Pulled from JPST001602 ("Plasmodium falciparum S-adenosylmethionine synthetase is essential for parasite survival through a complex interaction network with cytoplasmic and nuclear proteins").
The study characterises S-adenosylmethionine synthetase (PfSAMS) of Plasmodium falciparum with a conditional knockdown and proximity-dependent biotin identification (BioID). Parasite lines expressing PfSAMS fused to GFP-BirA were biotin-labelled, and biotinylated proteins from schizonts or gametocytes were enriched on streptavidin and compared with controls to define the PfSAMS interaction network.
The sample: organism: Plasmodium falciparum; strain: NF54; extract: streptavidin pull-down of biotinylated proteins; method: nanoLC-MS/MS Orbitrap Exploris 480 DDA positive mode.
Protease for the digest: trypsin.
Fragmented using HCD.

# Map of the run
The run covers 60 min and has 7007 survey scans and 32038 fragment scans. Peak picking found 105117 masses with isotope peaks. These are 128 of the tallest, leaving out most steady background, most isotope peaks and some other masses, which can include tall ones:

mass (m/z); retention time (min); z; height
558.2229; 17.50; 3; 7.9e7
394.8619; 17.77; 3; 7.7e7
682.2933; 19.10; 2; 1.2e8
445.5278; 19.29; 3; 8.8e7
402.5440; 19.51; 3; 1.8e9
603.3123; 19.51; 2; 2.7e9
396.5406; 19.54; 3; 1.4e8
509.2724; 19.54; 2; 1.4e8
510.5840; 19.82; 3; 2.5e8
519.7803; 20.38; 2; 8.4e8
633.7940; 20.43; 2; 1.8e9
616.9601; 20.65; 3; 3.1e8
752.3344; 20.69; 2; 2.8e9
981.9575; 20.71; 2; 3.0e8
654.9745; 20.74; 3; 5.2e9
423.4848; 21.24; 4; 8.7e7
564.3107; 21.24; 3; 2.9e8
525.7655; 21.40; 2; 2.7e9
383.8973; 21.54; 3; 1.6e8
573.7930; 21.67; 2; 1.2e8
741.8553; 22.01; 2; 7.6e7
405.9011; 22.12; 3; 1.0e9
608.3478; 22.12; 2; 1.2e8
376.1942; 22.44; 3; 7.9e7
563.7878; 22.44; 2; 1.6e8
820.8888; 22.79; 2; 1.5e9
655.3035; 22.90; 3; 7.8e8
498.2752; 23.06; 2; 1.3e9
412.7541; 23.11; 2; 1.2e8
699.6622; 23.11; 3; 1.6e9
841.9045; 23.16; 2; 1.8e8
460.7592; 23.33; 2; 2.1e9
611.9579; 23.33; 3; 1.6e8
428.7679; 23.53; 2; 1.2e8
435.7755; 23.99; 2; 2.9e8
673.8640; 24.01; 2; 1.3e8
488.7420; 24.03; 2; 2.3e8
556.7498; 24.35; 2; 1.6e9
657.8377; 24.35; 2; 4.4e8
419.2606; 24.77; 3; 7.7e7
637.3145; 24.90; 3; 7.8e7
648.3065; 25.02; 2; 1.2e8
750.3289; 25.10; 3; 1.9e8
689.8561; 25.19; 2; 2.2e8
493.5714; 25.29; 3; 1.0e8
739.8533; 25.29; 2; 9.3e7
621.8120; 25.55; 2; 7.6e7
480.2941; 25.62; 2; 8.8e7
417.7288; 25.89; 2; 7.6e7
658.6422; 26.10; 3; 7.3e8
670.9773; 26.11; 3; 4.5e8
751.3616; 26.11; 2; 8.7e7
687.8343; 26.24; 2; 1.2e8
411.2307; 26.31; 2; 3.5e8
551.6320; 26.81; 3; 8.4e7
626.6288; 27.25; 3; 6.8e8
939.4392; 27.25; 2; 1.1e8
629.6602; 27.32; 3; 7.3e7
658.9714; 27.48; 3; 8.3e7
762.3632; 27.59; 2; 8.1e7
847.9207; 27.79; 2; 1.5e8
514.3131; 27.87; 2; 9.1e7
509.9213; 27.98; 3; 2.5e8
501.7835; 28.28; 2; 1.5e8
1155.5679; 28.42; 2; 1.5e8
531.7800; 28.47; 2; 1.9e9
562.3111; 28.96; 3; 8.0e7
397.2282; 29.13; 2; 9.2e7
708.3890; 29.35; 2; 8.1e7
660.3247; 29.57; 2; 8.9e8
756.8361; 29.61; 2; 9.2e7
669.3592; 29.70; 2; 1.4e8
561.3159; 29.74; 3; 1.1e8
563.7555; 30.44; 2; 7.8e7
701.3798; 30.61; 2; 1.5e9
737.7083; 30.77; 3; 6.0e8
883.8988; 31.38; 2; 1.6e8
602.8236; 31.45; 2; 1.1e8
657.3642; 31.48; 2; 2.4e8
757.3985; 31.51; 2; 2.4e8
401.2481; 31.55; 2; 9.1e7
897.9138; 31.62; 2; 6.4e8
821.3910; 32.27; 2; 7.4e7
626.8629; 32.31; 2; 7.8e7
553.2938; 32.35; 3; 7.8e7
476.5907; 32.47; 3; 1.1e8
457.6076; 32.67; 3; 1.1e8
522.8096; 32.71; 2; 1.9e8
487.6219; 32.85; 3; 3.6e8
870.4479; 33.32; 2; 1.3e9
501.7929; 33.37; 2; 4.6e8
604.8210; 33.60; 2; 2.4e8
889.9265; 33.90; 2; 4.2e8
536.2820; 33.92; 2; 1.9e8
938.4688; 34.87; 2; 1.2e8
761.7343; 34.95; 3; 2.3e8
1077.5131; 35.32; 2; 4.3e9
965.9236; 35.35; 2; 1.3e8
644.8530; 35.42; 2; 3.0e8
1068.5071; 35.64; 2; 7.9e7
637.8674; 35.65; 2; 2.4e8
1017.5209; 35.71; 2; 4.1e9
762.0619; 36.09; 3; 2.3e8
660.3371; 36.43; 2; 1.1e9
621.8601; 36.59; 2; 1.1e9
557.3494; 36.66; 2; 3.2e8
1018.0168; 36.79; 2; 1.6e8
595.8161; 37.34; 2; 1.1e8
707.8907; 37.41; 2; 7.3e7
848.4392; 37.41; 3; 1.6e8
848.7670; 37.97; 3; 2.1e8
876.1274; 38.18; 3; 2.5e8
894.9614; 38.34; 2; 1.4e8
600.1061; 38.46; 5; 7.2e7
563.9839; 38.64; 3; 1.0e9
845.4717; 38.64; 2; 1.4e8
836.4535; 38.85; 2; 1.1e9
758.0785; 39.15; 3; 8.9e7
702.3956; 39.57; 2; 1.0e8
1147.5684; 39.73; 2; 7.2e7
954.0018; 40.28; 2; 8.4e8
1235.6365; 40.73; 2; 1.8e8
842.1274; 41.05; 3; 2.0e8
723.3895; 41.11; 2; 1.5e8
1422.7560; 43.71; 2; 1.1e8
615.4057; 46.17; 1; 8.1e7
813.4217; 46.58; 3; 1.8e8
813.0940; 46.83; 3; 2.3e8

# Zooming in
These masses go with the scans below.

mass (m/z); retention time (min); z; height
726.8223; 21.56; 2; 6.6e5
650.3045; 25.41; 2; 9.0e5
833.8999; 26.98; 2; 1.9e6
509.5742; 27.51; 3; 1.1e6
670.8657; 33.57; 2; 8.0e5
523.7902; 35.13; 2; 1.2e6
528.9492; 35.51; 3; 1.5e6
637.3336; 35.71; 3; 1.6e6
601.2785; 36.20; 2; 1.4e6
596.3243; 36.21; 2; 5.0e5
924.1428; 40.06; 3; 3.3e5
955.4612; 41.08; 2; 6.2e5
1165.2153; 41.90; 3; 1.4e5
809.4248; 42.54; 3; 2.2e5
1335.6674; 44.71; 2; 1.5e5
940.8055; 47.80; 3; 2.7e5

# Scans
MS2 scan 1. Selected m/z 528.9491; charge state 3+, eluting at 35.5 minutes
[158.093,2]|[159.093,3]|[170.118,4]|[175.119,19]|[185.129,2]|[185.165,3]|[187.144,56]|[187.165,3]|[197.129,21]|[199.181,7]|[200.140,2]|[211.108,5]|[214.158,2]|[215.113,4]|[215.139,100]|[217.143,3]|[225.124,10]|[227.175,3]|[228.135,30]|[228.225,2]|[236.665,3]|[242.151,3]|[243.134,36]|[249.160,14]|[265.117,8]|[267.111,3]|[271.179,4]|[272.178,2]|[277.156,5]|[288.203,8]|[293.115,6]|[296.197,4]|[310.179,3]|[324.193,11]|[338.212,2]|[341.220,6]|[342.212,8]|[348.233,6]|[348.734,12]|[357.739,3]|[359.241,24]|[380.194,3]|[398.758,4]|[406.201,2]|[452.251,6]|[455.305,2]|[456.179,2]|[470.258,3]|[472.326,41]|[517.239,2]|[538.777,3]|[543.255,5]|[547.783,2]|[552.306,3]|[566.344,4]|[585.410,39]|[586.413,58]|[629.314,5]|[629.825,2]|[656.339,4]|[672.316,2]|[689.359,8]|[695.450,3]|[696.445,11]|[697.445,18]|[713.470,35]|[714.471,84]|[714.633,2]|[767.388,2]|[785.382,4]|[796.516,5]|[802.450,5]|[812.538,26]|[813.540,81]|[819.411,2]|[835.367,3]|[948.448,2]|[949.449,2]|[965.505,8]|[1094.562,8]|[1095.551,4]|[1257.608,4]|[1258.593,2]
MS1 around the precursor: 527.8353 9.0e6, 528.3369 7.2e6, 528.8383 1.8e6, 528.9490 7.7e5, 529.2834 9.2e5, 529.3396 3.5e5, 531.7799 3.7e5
First choice: TLIYEYIHEIYK [confident]
Fragment assignments:
y2	310.18
y4	552.31
y5	689.36
y6	802.45
y7	965.51
y8	1094.56
y8++	547.78
y9	1257.61
y9++	629.31
b2	215.14
y8-H2O++	538.78
b2-H2O	197.13
a2	187.14
int(IHE)	380.19
int(IYE)	406.20
int(YEY)	456.18
int(EYIH)	543.26
Likely interfering peptide: EIVQILALR, 2+, precursor 527.84. Ions: y1 175.12, b2 243.13, y2 288.20, y3 359.24, y4 472.33, y5 585.41, y6 713.47, y7 812.54

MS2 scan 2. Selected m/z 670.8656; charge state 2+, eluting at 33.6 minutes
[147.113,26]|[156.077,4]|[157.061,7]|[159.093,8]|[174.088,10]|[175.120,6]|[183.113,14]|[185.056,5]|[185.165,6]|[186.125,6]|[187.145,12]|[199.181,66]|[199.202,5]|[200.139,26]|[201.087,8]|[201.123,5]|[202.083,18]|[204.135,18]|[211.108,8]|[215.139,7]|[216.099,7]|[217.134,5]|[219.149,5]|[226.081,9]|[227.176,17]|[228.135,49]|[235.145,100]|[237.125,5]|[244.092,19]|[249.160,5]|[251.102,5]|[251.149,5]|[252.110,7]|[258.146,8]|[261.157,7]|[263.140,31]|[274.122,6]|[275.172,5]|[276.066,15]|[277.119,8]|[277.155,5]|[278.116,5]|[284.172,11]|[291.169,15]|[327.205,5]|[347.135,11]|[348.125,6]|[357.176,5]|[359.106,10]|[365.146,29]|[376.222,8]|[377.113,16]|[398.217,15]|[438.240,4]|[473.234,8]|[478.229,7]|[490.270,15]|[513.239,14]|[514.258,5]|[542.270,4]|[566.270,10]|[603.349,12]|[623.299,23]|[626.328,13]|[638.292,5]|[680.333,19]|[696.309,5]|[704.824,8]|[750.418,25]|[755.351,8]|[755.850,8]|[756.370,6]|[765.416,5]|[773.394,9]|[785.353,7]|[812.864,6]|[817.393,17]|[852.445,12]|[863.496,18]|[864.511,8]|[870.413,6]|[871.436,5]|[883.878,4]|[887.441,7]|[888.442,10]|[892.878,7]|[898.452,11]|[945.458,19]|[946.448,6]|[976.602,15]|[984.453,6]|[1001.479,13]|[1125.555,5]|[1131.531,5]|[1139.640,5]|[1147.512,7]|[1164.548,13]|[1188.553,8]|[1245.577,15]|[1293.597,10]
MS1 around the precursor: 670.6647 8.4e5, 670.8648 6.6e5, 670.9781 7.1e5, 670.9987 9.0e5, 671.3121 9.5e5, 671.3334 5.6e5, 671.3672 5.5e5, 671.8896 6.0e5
First choice: NSYLIFINTQK [confident]
Fragment assignments:
y1	147.11
y2	275.17
y3	376.22
y4	490.27
y5	603.35
y6	750.42
y7	863.50
y8	976.60
y9	1139.64
b2	202.08
b3	365.15
b4	478.23
y2-NH3	258.15
y4-NH3	473.23
b2-NH3	185.06
b3-H2O	347.14
b3-NH3	348.13
a2	174.09
Likely interfering peptide: YVLNINEYNNFLDNHK, 3+, precursor 670.66. Ions: b2 263.14, y2 284.17, y3 398.22, y5 626.33, y6 773.39, y7 887.44, y8 1001.48, y9 1164.55, y10 1293.60

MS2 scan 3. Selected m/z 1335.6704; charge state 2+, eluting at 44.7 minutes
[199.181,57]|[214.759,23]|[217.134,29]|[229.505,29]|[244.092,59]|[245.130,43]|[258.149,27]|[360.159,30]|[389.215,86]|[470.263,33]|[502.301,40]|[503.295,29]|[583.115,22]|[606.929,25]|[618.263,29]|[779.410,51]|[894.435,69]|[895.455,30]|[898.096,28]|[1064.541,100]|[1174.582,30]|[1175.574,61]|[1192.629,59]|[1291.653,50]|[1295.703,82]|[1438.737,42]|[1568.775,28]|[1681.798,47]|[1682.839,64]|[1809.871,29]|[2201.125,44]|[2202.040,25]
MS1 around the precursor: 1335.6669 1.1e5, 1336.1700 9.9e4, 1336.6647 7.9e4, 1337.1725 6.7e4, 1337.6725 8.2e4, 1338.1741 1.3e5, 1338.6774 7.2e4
First choice: LIQDPFFQNEFVQGIDNYINQK [probable]
Fragment assignments:
y3	389.22
y4	502.30
y6	779.41
y7	894.44
y9	1064.54
y11	1291.65
y12	1438.74
y15	1809.87
b4	470.26
y2-NH3	258.15
y10-H2O	1174.58
y10-NH3	1175.57
a2	199.18
int(PF-CO)	217.13
int(QD)	244.09
int(PF)	245.13
int(DPF)	360.16

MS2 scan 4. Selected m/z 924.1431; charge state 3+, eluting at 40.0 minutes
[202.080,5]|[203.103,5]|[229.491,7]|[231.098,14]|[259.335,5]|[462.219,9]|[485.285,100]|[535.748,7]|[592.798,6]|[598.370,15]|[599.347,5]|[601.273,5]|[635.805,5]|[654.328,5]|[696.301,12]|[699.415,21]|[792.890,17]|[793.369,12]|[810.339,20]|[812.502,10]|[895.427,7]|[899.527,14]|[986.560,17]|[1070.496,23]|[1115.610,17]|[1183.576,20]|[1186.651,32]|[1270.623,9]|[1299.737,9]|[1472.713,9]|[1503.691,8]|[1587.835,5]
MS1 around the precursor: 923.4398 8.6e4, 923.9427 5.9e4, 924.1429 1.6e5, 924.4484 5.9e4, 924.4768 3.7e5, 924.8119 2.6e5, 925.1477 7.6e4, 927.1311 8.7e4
First choice: HNDTDINIFLSSNIAESSITIPNVR [confident]
Fragment assignments:
y4	485.29
y5	598.37
y6	699.42
y7	812.50
y8	899.53
y9	986.56
y10	1115.61
y11	1186.65
y12	1299.74
y15	1587.84
b6	696.30
b7	810.34
b8++	462.22
b9	1070.50
b9++	535.75
b10	1183.58
b11	1270.62
b11++	635.81
b14++	792.89

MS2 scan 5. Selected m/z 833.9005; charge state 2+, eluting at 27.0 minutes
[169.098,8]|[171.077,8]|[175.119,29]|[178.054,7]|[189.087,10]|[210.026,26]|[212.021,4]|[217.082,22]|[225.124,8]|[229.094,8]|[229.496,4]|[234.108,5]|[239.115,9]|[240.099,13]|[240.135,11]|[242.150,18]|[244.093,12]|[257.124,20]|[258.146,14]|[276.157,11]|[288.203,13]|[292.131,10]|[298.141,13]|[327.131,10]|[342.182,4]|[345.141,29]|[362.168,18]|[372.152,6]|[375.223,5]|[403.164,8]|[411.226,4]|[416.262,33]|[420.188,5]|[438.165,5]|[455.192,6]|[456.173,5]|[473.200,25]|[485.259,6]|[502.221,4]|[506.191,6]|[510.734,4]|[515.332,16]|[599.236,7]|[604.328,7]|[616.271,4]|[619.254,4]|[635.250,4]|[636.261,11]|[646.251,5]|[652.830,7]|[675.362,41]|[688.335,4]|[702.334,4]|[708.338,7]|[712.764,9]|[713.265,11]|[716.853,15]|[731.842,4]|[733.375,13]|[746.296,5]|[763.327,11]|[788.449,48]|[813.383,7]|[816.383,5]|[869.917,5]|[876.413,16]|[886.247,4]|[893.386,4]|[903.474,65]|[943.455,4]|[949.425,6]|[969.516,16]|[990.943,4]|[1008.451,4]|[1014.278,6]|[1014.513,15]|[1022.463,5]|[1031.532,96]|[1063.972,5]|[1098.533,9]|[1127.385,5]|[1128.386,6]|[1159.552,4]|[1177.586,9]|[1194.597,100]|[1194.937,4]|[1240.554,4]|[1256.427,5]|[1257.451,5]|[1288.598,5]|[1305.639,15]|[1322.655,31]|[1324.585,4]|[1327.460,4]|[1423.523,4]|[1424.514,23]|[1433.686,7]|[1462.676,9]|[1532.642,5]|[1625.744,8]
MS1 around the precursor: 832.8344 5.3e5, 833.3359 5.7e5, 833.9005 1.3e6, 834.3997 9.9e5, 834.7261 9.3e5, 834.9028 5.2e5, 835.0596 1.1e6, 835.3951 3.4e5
First choice: TDQQYQDLC[Carbamidomethyl]VQLR [confident]
Fragment assignments:
y1	175.12
y2	288.20
y3	416.26
y4	515.33
y5	675.36
y6	788.45
y7	903.47
y8	1031.53
y9	1194.60
y10	1322.66
b2	217.08
b3	345.14
b4	473.20
b5	636.26
y8-NH3	1014.51
y10-NH3	1305.64
y10-H2O++	652.83
y11-NH3	1433.69
y11-H2O++	716.85
b3-H2O	327.13
b4-H2O	455.19
b4-NH3	456.17
a2	189.09
int(QL)	242.15
int(DQ)	244.09
int(QQ)	257.12
int(QY)	292.13
int(DQQ)	372.15
int(QQY)	420.19
Likely interfering peptide: KEDENFIYSNYEHVETQVEK, 3+, precursor 834.39. Ions: b2 258.15, y2 276.16, y3 375.22, y5 604.33, y6 733.38, b6 763.33, b7 876.41, b10 1240.55, y12 1462.68, y13 1625.74

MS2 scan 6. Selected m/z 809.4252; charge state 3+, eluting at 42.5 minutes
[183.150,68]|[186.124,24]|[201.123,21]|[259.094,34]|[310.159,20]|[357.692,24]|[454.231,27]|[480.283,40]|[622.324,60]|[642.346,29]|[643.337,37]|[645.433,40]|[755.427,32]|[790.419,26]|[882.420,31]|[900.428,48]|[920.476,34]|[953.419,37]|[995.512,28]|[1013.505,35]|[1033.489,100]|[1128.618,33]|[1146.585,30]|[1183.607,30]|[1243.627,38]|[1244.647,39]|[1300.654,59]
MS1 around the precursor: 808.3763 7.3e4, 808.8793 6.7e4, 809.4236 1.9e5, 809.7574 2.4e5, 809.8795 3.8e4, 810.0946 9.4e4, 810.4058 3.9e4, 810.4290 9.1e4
First choice: EEIGKVDEILGPINEFYFSVK [confident]
Fragment assignments:
y4	480.28
y5	643.34
y6	790.42
y8	1033.49
y9	1146.59
y10	1243.63
y10++	622.32
y11	1300.65
b2	259.09
b8	900.43
b9	1013.51
b11	1183.61
b8-H2O	882.42
b9-H2O	995.51
int(GK)	186.12
int(PINE)	454.23

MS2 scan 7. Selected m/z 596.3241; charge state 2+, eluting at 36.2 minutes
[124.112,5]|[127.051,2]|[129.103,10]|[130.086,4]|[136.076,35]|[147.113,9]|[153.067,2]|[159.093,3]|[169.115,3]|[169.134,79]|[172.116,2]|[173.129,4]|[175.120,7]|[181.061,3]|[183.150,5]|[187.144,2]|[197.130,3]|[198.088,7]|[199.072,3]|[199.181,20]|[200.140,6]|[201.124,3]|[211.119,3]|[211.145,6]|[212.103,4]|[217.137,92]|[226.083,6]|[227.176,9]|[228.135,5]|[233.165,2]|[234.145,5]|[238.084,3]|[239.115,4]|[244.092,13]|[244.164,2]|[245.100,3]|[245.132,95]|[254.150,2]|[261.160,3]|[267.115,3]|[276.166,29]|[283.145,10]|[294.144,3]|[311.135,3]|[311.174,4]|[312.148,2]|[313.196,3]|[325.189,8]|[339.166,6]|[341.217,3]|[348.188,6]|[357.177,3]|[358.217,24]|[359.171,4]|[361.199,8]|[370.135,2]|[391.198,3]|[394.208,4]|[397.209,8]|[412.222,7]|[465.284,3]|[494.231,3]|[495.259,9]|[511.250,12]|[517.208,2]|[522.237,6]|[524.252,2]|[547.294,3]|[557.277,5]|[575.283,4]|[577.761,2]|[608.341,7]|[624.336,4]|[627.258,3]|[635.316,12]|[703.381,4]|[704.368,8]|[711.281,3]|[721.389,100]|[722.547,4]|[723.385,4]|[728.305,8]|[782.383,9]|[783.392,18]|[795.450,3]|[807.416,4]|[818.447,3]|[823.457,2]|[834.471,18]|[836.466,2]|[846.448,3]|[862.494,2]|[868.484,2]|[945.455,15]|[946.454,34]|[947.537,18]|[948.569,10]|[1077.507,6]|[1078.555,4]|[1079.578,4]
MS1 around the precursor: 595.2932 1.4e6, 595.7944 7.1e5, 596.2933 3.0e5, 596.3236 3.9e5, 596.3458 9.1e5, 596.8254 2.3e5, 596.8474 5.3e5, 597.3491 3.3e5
First choice: ENLLNIFNSK [probable]
Fragment assignments:
y1	147.11
y2	234.15
y3	348.19
y4	495.26
y5	608.34
b2	244.09
b3	357.18
y1-H2O	129.10
y1-NH3	130.09
y6-H2O	704.37
y7-NH3	818.45
b2-H2O	226.08
b3-H2O	339.17
Likely interfering peptide: LMYFLMDTR, 2+, precursor 595.29. Ions: y1 175.12, b2 245.13, y2 276.17, y4 522.24, y5 635.32, y6 782.38, y7 945.46

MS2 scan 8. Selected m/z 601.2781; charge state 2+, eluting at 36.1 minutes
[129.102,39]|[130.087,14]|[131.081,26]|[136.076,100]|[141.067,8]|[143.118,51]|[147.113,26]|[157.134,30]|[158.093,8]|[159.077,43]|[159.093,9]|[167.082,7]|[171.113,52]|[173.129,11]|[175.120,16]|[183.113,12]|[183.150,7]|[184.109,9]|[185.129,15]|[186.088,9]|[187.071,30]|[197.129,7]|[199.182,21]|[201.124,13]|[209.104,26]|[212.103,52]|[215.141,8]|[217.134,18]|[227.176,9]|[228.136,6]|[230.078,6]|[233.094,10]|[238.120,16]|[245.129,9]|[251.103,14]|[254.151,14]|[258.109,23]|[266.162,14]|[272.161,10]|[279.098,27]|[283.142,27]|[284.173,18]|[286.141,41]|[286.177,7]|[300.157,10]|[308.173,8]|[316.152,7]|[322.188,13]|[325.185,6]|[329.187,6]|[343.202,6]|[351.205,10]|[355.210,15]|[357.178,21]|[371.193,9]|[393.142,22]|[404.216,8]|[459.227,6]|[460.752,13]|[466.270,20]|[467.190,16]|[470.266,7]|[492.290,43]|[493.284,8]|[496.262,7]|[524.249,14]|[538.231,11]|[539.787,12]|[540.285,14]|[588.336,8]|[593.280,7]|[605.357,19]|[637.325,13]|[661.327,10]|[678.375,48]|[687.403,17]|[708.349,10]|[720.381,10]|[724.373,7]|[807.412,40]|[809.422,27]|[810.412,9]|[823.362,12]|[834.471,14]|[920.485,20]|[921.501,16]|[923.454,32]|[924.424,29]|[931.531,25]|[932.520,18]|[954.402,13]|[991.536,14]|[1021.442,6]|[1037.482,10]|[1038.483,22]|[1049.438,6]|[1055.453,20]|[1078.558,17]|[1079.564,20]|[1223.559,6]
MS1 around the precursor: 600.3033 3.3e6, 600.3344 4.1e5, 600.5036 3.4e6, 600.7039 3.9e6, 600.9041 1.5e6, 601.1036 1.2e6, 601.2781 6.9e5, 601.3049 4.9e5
First choice: YDNMWGIFR [confident]
Fragment assignments:
y1	175.12
y2	322.19
y4	492.29
y5	678.38
y6	809.42
y7	923.45
y8	1038.48
b2	279.10
b3	393.14
y1-NH3	158.09
a2	251.10
Imm-Y	136.08
Imm-W	159.09

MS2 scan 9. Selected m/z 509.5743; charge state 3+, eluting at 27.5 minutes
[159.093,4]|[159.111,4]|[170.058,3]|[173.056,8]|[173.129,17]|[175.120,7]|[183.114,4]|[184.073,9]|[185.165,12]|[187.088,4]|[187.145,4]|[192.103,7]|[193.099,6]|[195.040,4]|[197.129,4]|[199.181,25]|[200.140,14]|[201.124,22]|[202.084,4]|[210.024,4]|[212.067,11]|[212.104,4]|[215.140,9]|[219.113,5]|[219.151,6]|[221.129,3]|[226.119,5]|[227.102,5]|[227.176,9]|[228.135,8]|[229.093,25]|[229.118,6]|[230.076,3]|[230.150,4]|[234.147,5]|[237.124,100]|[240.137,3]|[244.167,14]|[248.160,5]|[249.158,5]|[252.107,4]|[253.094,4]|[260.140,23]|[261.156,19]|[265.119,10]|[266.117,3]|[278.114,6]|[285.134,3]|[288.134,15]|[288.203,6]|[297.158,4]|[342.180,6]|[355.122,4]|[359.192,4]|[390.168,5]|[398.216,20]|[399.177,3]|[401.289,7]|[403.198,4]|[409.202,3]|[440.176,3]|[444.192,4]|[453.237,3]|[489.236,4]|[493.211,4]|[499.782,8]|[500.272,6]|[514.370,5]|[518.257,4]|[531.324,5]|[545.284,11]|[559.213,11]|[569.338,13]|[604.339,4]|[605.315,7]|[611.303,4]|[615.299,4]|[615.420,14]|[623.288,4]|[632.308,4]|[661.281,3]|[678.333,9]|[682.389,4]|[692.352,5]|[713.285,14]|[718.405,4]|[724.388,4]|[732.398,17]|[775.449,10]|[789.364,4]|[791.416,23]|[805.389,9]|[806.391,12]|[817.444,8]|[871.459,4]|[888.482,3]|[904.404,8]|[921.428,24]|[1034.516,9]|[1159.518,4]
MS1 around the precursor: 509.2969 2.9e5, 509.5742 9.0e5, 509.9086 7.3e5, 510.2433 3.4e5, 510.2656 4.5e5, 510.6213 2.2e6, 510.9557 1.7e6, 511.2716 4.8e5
First choice: TYNNIDNFFHNK [confident]
Fragment assignments:
y2	261.16
y3	398.22
y4	545.28
y5	692.35
y6	806.39
y7	921.43
y8	1034.52
b2	265.12
b4	493.21
y6-NH3	789.36
y7-NH3	904.40
y10-NH3++	623.29
a2	237.12
int(NNI)	342.18
int(FHN)	399.18

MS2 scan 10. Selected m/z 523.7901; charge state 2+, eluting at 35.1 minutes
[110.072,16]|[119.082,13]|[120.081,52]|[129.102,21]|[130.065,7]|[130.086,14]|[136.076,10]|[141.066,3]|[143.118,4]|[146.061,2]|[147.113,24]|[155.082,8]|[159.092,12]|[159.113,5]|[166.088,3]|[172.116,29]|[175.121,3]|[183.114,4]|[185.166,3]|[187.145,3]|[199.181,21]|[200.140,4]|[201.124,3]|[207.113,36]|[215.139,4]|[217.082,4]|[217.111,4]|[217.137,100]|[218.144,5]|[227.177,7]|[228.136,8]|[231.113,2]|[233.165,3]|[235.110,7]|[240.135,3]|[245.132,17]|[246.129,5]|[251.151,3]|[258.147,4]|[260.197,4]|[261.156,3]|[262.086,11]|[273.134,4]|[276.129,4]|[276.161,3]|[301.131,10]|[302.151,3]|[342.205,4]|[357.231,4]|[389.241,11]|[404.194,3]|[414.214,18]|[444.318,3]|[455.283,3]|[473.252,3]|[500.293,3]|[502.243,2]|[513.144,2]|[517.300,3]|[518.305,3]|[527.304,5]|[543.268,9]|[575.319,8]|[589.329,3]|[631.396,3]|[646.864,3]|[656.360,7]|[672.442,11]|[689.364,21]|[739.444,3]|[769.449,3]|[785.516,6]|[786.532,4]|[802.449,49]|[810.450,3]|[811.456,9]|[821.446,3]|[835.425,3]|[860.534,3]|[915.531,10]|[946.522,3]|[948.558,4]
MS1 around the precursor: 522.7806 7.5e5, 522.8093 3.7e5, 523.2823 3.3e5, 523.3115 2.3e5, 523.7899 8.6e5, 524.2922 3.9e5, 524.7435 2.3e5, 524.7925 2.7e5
First choice: MIINWLEK [confident]
Fragment assignments:
y1	147.11
y3	389.24
y4	575.32
y5	689.36
y6	802.45
y7	915.53
b2	245.13
y1-H2O	129.10
y1-NH3	130.09
y2-H2O	258.15
a2	217.14
int(INW)	414.21
Imm-W	159.09

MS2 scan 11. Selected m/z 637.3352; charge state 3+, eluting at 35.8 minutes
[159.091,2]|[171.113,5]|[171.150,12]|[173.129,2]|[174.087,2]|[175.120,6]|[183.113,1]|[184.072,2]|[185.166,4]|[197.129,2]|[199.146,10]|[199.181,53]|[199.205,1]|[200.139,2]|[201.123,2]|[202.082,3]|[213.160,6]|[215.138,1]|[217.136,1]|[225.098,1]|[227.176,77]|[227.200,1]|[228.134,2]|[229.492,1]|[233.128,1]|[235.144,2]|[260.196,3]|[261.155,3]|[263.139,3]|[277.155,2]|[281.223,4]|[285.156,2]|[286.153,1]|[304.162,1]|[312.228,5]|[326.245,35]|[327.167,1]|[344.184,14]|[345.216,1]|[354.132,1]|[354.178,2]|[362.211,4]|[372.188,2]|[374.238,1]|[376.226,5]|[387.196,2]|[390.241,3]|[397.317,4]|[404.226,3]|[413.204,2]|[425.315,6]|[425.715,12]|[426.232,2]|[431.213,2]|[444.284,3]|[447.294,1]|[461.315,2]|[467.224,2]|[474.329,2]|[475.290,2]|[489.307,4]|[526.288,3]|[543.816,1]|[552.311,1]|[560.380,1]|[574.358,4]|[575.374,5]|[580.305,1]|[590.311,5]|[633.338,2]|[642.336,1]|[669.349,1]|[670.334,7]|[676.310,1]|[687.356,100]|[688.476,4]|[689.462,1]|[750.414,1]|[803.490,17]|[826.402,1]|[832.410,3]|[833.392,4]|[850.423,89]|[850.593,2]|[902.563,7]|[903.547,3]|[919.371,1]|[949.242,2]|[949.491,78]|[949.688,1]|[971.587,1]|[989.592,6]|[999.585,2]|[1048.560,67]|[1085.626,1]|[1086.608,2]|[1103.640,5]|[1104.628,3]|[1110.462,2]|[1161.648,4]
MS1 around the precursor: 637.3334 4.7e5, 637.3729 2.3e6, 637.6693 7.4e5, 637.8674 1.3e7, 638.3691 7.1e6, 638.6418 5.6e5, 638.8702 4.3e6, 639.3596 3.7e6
First choice: SHEIIEDDNGLISILGGK [probable]
Fragment assignments:
y3	261.16
y4	374.24
y6	574.36
y10	971.59
y11	1086.61
y11++	543.82
b2	225.10
b4	467.22
b5	580.31
b10	1110.46
a5	552.31
Likely interfering peptide: LLVVYPWTQR, 2+, precursor 637.87. Ions: y1 175.12, b2 227.18, b3 326.25, y3 404.23, b4 425.32, y5 687.36, y6 850.42, y7 949.49, y8 1048.56

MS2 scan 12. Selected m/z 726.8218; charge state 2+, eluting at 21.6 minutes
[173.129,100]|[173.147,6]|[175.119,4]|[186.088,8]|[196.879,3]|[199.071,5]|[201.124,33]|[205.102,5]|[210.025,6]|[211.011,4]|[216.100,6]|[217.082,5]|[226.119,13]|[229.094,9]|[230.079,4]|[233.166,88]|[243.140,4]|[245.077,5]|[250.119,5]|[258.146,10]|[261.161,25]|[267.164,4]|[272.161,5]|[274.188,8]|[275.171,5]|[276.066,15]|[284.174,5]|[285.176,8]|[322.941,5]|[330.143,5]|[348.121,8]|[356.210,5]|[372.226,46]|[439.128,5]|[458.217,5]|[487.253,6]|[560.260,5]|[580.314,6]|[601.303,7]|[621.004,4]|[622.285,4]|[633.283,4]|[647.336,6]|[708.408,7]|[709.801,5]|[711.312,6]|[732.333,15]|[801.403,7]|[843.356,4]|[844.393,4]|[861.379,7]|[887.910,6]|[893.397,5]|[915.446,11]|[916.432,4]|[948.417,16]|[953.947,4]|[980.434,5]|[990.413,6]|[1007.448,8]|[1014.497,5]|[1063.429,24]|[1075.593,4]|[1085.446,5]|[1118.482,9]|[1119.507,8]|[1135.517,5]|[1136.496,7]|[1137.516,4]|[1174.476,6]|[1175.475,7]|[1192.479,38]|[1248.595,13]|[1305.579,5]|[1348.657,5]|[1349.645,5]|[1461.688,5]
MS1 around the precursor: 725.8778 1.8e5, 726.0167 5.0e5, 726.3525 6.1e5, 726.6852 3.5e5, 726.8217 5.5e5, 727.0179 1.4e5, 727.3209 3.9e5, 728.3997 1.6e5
First choice: FLEDSEMNDPQK [confident]
Fragment assignments:
y2	275.17
y3	372.23
y4	487.25
y5	601.30
y6	732.33
y7	861.38
y8	948.42
y9	1063.43
y10	1192.48
y11	1305.58
b2	261.16
y2-NH3	258.15
y7-H2O	843.36
y10-H2O	1174.48
y10-NH3	1175.48
a2	233.17
int(SEM)	348.12
Likely interfering peptide: SLANNTNNVIQNDMNKEEK, 3+, precursor 726.02. Ions: b2 201.12, b3 272.16, y5 647.34, y8 1007.45, y9 1135.52, y10 1248.60

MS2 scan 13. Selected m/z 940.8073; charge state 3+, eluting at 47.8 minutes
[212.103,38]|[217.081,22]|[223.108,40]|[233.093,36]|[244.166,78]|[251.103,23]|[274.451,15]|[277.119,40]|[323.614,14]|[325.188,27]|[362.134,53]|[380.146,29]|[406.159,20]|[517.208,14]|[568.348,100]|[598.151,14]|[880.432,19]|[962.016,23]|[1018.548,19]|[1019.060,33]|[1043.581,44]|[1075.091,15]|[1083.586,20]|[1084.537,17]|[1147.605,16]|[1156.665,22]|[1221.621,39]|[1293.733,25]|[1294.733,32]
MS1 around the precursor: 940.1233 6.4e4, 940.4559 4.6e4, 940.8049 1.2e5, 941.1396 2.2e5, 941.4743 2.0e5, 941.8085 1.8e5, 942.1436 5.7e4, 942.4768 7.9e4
First choice: YSEFEELNC[Carbamidomethyl]ELLHLGFSALPNLPK [probable]
Fragment assignments:
y2	244.17
y5	568.35
y10	1043.58
y11	1156.67
y12	1293.73
y17++	962.02
y18++	1018.55
y20++	1147.61
b2	251.10
b3	380.15
b2-H2O	233.09
b3-H2O	362.13
a2	223.11
int(PN)	212.10
int(SE)	217.08
int(EF)	277.12
int(LPN)	325.19
int(EFE)	406.16
int(ELNC[Carbamidomethyl])	517.21
y12 isotope	1294.73

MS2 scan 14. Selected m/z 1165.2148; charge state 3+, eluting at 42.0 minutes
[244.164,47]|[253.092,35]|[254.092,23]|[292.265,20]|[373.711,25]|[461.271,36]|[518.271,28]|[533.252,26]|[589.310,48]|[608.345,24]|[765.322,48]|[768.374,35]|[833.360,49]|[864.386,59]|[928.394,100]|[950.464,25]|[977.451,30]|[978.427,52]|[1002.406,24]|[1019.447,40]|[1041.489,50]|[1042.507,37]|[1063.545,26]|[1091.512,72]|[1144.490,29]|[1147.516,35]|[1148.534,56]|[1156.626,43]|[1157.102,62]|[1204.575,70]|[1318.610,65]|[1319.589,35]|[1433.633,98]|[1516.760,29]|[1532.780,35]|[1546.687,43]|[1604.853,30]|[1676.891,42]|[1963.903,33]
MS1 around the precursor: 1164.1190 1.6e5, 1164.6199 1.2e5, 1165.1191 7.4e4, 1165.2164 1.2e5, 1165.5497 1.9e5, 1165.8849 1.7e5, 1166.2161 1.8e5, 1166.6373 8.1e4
First choice: TFESHYVNLLNNVNSNTLDNYLC[Carbamidomethyl]C[Carbamidomethyl]FSNIK [probable]
Fragment assignments:
y4	461.27
y5	608.35
y6	768.37
y7	928.39
y8	1041.49
y10	1318.61
y11	1433.63
y12	1546.69
b6	765.32
b7	864.39
b8	978.43
b9	1091.51

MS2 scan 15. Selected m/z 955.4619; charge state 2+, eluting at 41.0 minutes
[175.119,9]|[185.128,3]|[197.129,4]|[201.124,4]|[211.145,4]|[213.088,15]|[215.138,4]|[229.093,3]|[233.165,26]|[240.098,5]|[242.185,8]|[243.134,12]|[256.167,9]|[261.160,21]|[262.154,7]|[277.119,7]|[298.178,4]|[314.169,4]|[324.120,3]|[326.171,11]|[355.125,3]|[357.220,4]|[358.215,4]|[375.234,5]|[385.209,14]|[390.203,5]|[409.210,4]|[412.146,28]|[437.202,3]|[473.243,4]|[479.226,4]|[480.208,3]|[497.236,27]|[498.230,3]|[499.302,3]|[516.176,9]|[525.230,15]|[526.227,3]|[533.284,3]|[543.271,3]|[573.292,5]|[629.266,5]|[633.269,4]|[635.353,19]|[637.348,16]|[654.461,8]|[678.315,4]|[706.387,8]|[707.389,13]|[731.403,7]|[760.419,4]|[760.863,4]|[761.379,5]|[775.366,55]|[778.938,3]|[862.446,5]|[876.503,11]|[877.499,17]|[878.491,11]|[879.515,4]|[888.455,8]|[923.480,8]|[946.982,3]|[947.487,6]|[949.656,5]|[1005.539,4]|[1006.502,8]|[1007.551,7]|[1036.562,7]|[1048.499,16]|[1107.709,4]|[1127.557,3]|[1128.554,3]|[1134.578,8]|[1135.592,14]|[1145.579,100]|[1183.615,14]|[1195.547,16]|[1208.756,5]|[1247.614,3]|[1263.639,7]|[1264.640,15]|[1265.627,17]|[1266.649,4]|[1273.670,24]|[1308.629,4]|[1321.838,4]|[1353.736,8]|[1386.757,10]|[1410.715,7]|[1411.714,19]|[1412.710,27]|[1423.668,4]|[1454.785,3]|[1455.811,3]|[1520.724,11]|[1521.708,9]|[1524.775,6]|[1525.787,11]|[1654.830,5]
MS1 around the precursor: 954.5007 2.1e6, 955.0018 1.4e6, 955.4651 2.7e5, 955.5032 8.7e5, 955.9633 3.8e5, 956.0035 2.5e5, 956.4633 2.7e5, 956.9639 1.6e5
First choice: IFEPDIFC[Carbamidomethyl]IPC[Carbamidomethyl]EEIK [confident]
Fragment assignments:
y5	678.32
y6	775.37
y7	888.46
y8	1048.50
y9	1195.55
y10	1308.63
y11	1423.67
y12	1520.72
y12++	760.86
b2	261.16
b3	390.20
b7	862.45
y2-H2O	242.19
a2	233.17
Likely interfering peptide: AALELFEQEGLAPYLSR, 2+, precursor 954.00. Ions: y1 175.12, b3 256.17, y2 262.15, y3 375.23, b4 385.21, y5 635.35, y6 706.39, y8 876.50, y9 1005.54

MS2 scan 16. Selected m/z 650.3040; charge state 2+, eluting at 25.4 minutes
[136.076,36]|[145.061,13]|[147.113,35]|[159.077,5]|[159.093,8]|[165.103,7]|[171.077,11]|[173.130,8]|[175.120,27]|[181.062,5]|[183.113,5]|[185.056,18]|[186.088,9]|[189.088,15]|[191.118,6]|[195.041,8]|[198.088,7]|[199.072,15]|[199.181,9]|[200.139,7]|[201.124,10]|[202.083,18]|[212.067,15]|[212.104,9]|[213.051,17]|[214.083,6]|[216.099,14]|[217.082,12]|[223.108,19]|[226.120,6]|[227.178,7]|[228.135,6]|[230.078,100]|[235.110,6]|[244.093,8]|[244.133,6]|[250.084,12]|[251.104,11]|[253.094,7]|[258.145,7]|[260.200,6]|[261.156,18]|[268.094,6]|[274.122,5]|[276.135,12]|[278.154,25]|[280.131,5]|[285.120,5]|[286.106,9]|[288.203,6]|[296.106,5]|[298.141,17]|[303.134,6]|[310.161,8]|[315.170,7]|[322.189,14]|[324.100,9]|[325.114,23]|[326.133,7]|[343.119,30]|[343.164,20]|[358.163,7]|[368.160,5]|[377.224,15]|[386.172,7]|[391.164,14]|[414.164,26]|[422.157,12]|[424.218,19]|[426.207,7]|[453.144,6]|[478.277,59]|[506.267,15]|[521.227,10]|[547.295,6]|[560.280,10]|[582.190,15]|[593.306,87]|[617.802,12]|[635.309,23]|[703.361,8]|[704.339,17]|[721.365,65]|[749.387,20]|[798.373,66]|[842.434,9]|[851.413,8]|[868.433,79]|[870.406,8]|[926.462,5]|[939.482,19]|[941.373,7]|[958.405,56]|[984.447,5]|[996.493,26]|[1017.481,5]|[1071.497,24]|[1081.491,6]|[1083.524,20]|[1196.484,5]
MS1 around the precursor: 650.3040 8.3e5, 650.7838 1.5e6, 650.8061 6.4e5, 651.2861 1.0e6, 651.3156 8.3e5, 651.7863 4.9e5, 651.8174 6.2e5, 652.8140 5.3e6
First choice: ESSGAFQN[Deamidated]GVFR [confident]
Fragment assignments:
y1	175.12
y2	322.19
y4	478.28
y5	593.31
y6	721.37
y7	868.43
y9	996.49
y10	1083.52
b2	217.08
y6-NH3	704.34
y7-NH3	851.41
y7-NH3++	426.21
b2-H2O	199.07
b3-H2O	286.11
b5-H2O	414.16
a2	189.09
int(SGA-H2O)	198.09
int(SGA)	216.10
int(GAF)	276.14
int(FQN[Deamidated])	391.16

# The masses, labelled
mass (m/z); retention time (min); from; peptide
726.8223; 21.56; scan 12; FLEDSEMNDPQK
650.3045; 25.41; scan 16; ESSGAFQN[Deamidated]GVFR
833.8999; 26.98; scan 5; TDQQYQDLC[Carbamidomethyl]VQLR
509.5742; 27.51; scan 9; TYNNIDNFFHNK
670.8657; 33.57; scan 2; NSYLIFINTQK
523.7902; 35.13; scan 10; MIINWLEK
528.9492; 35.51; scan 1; TLIYEYIHEIYK
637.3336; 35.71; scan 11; SHEIIEDDNGLISILGGK
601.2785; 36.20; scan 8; YDNMWGIFR
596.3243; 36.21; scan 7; ENLLNIFNSK
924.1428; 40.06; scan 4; HNDTDINIFLSSNIAESSITIPNVR
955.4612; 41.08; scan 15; IFEPDIFC[Carbamidomethyl]IPC[Carbamidomethyl]EEIK
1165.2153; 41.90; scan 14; TFESHYVNLLNNVNSNTLDNYLC[Carbamidomethyl]C[Carbamidomethyl]FSNIK
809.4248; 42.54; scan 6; EEIGKVDEILGPINEFYFSVK
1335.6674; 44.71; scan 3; LIQDPFFQNEFVQGIDNYINQK
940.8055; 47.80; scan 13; YSEFEELNC[Carbamidomethyl]ELLHLGFSALPNLPK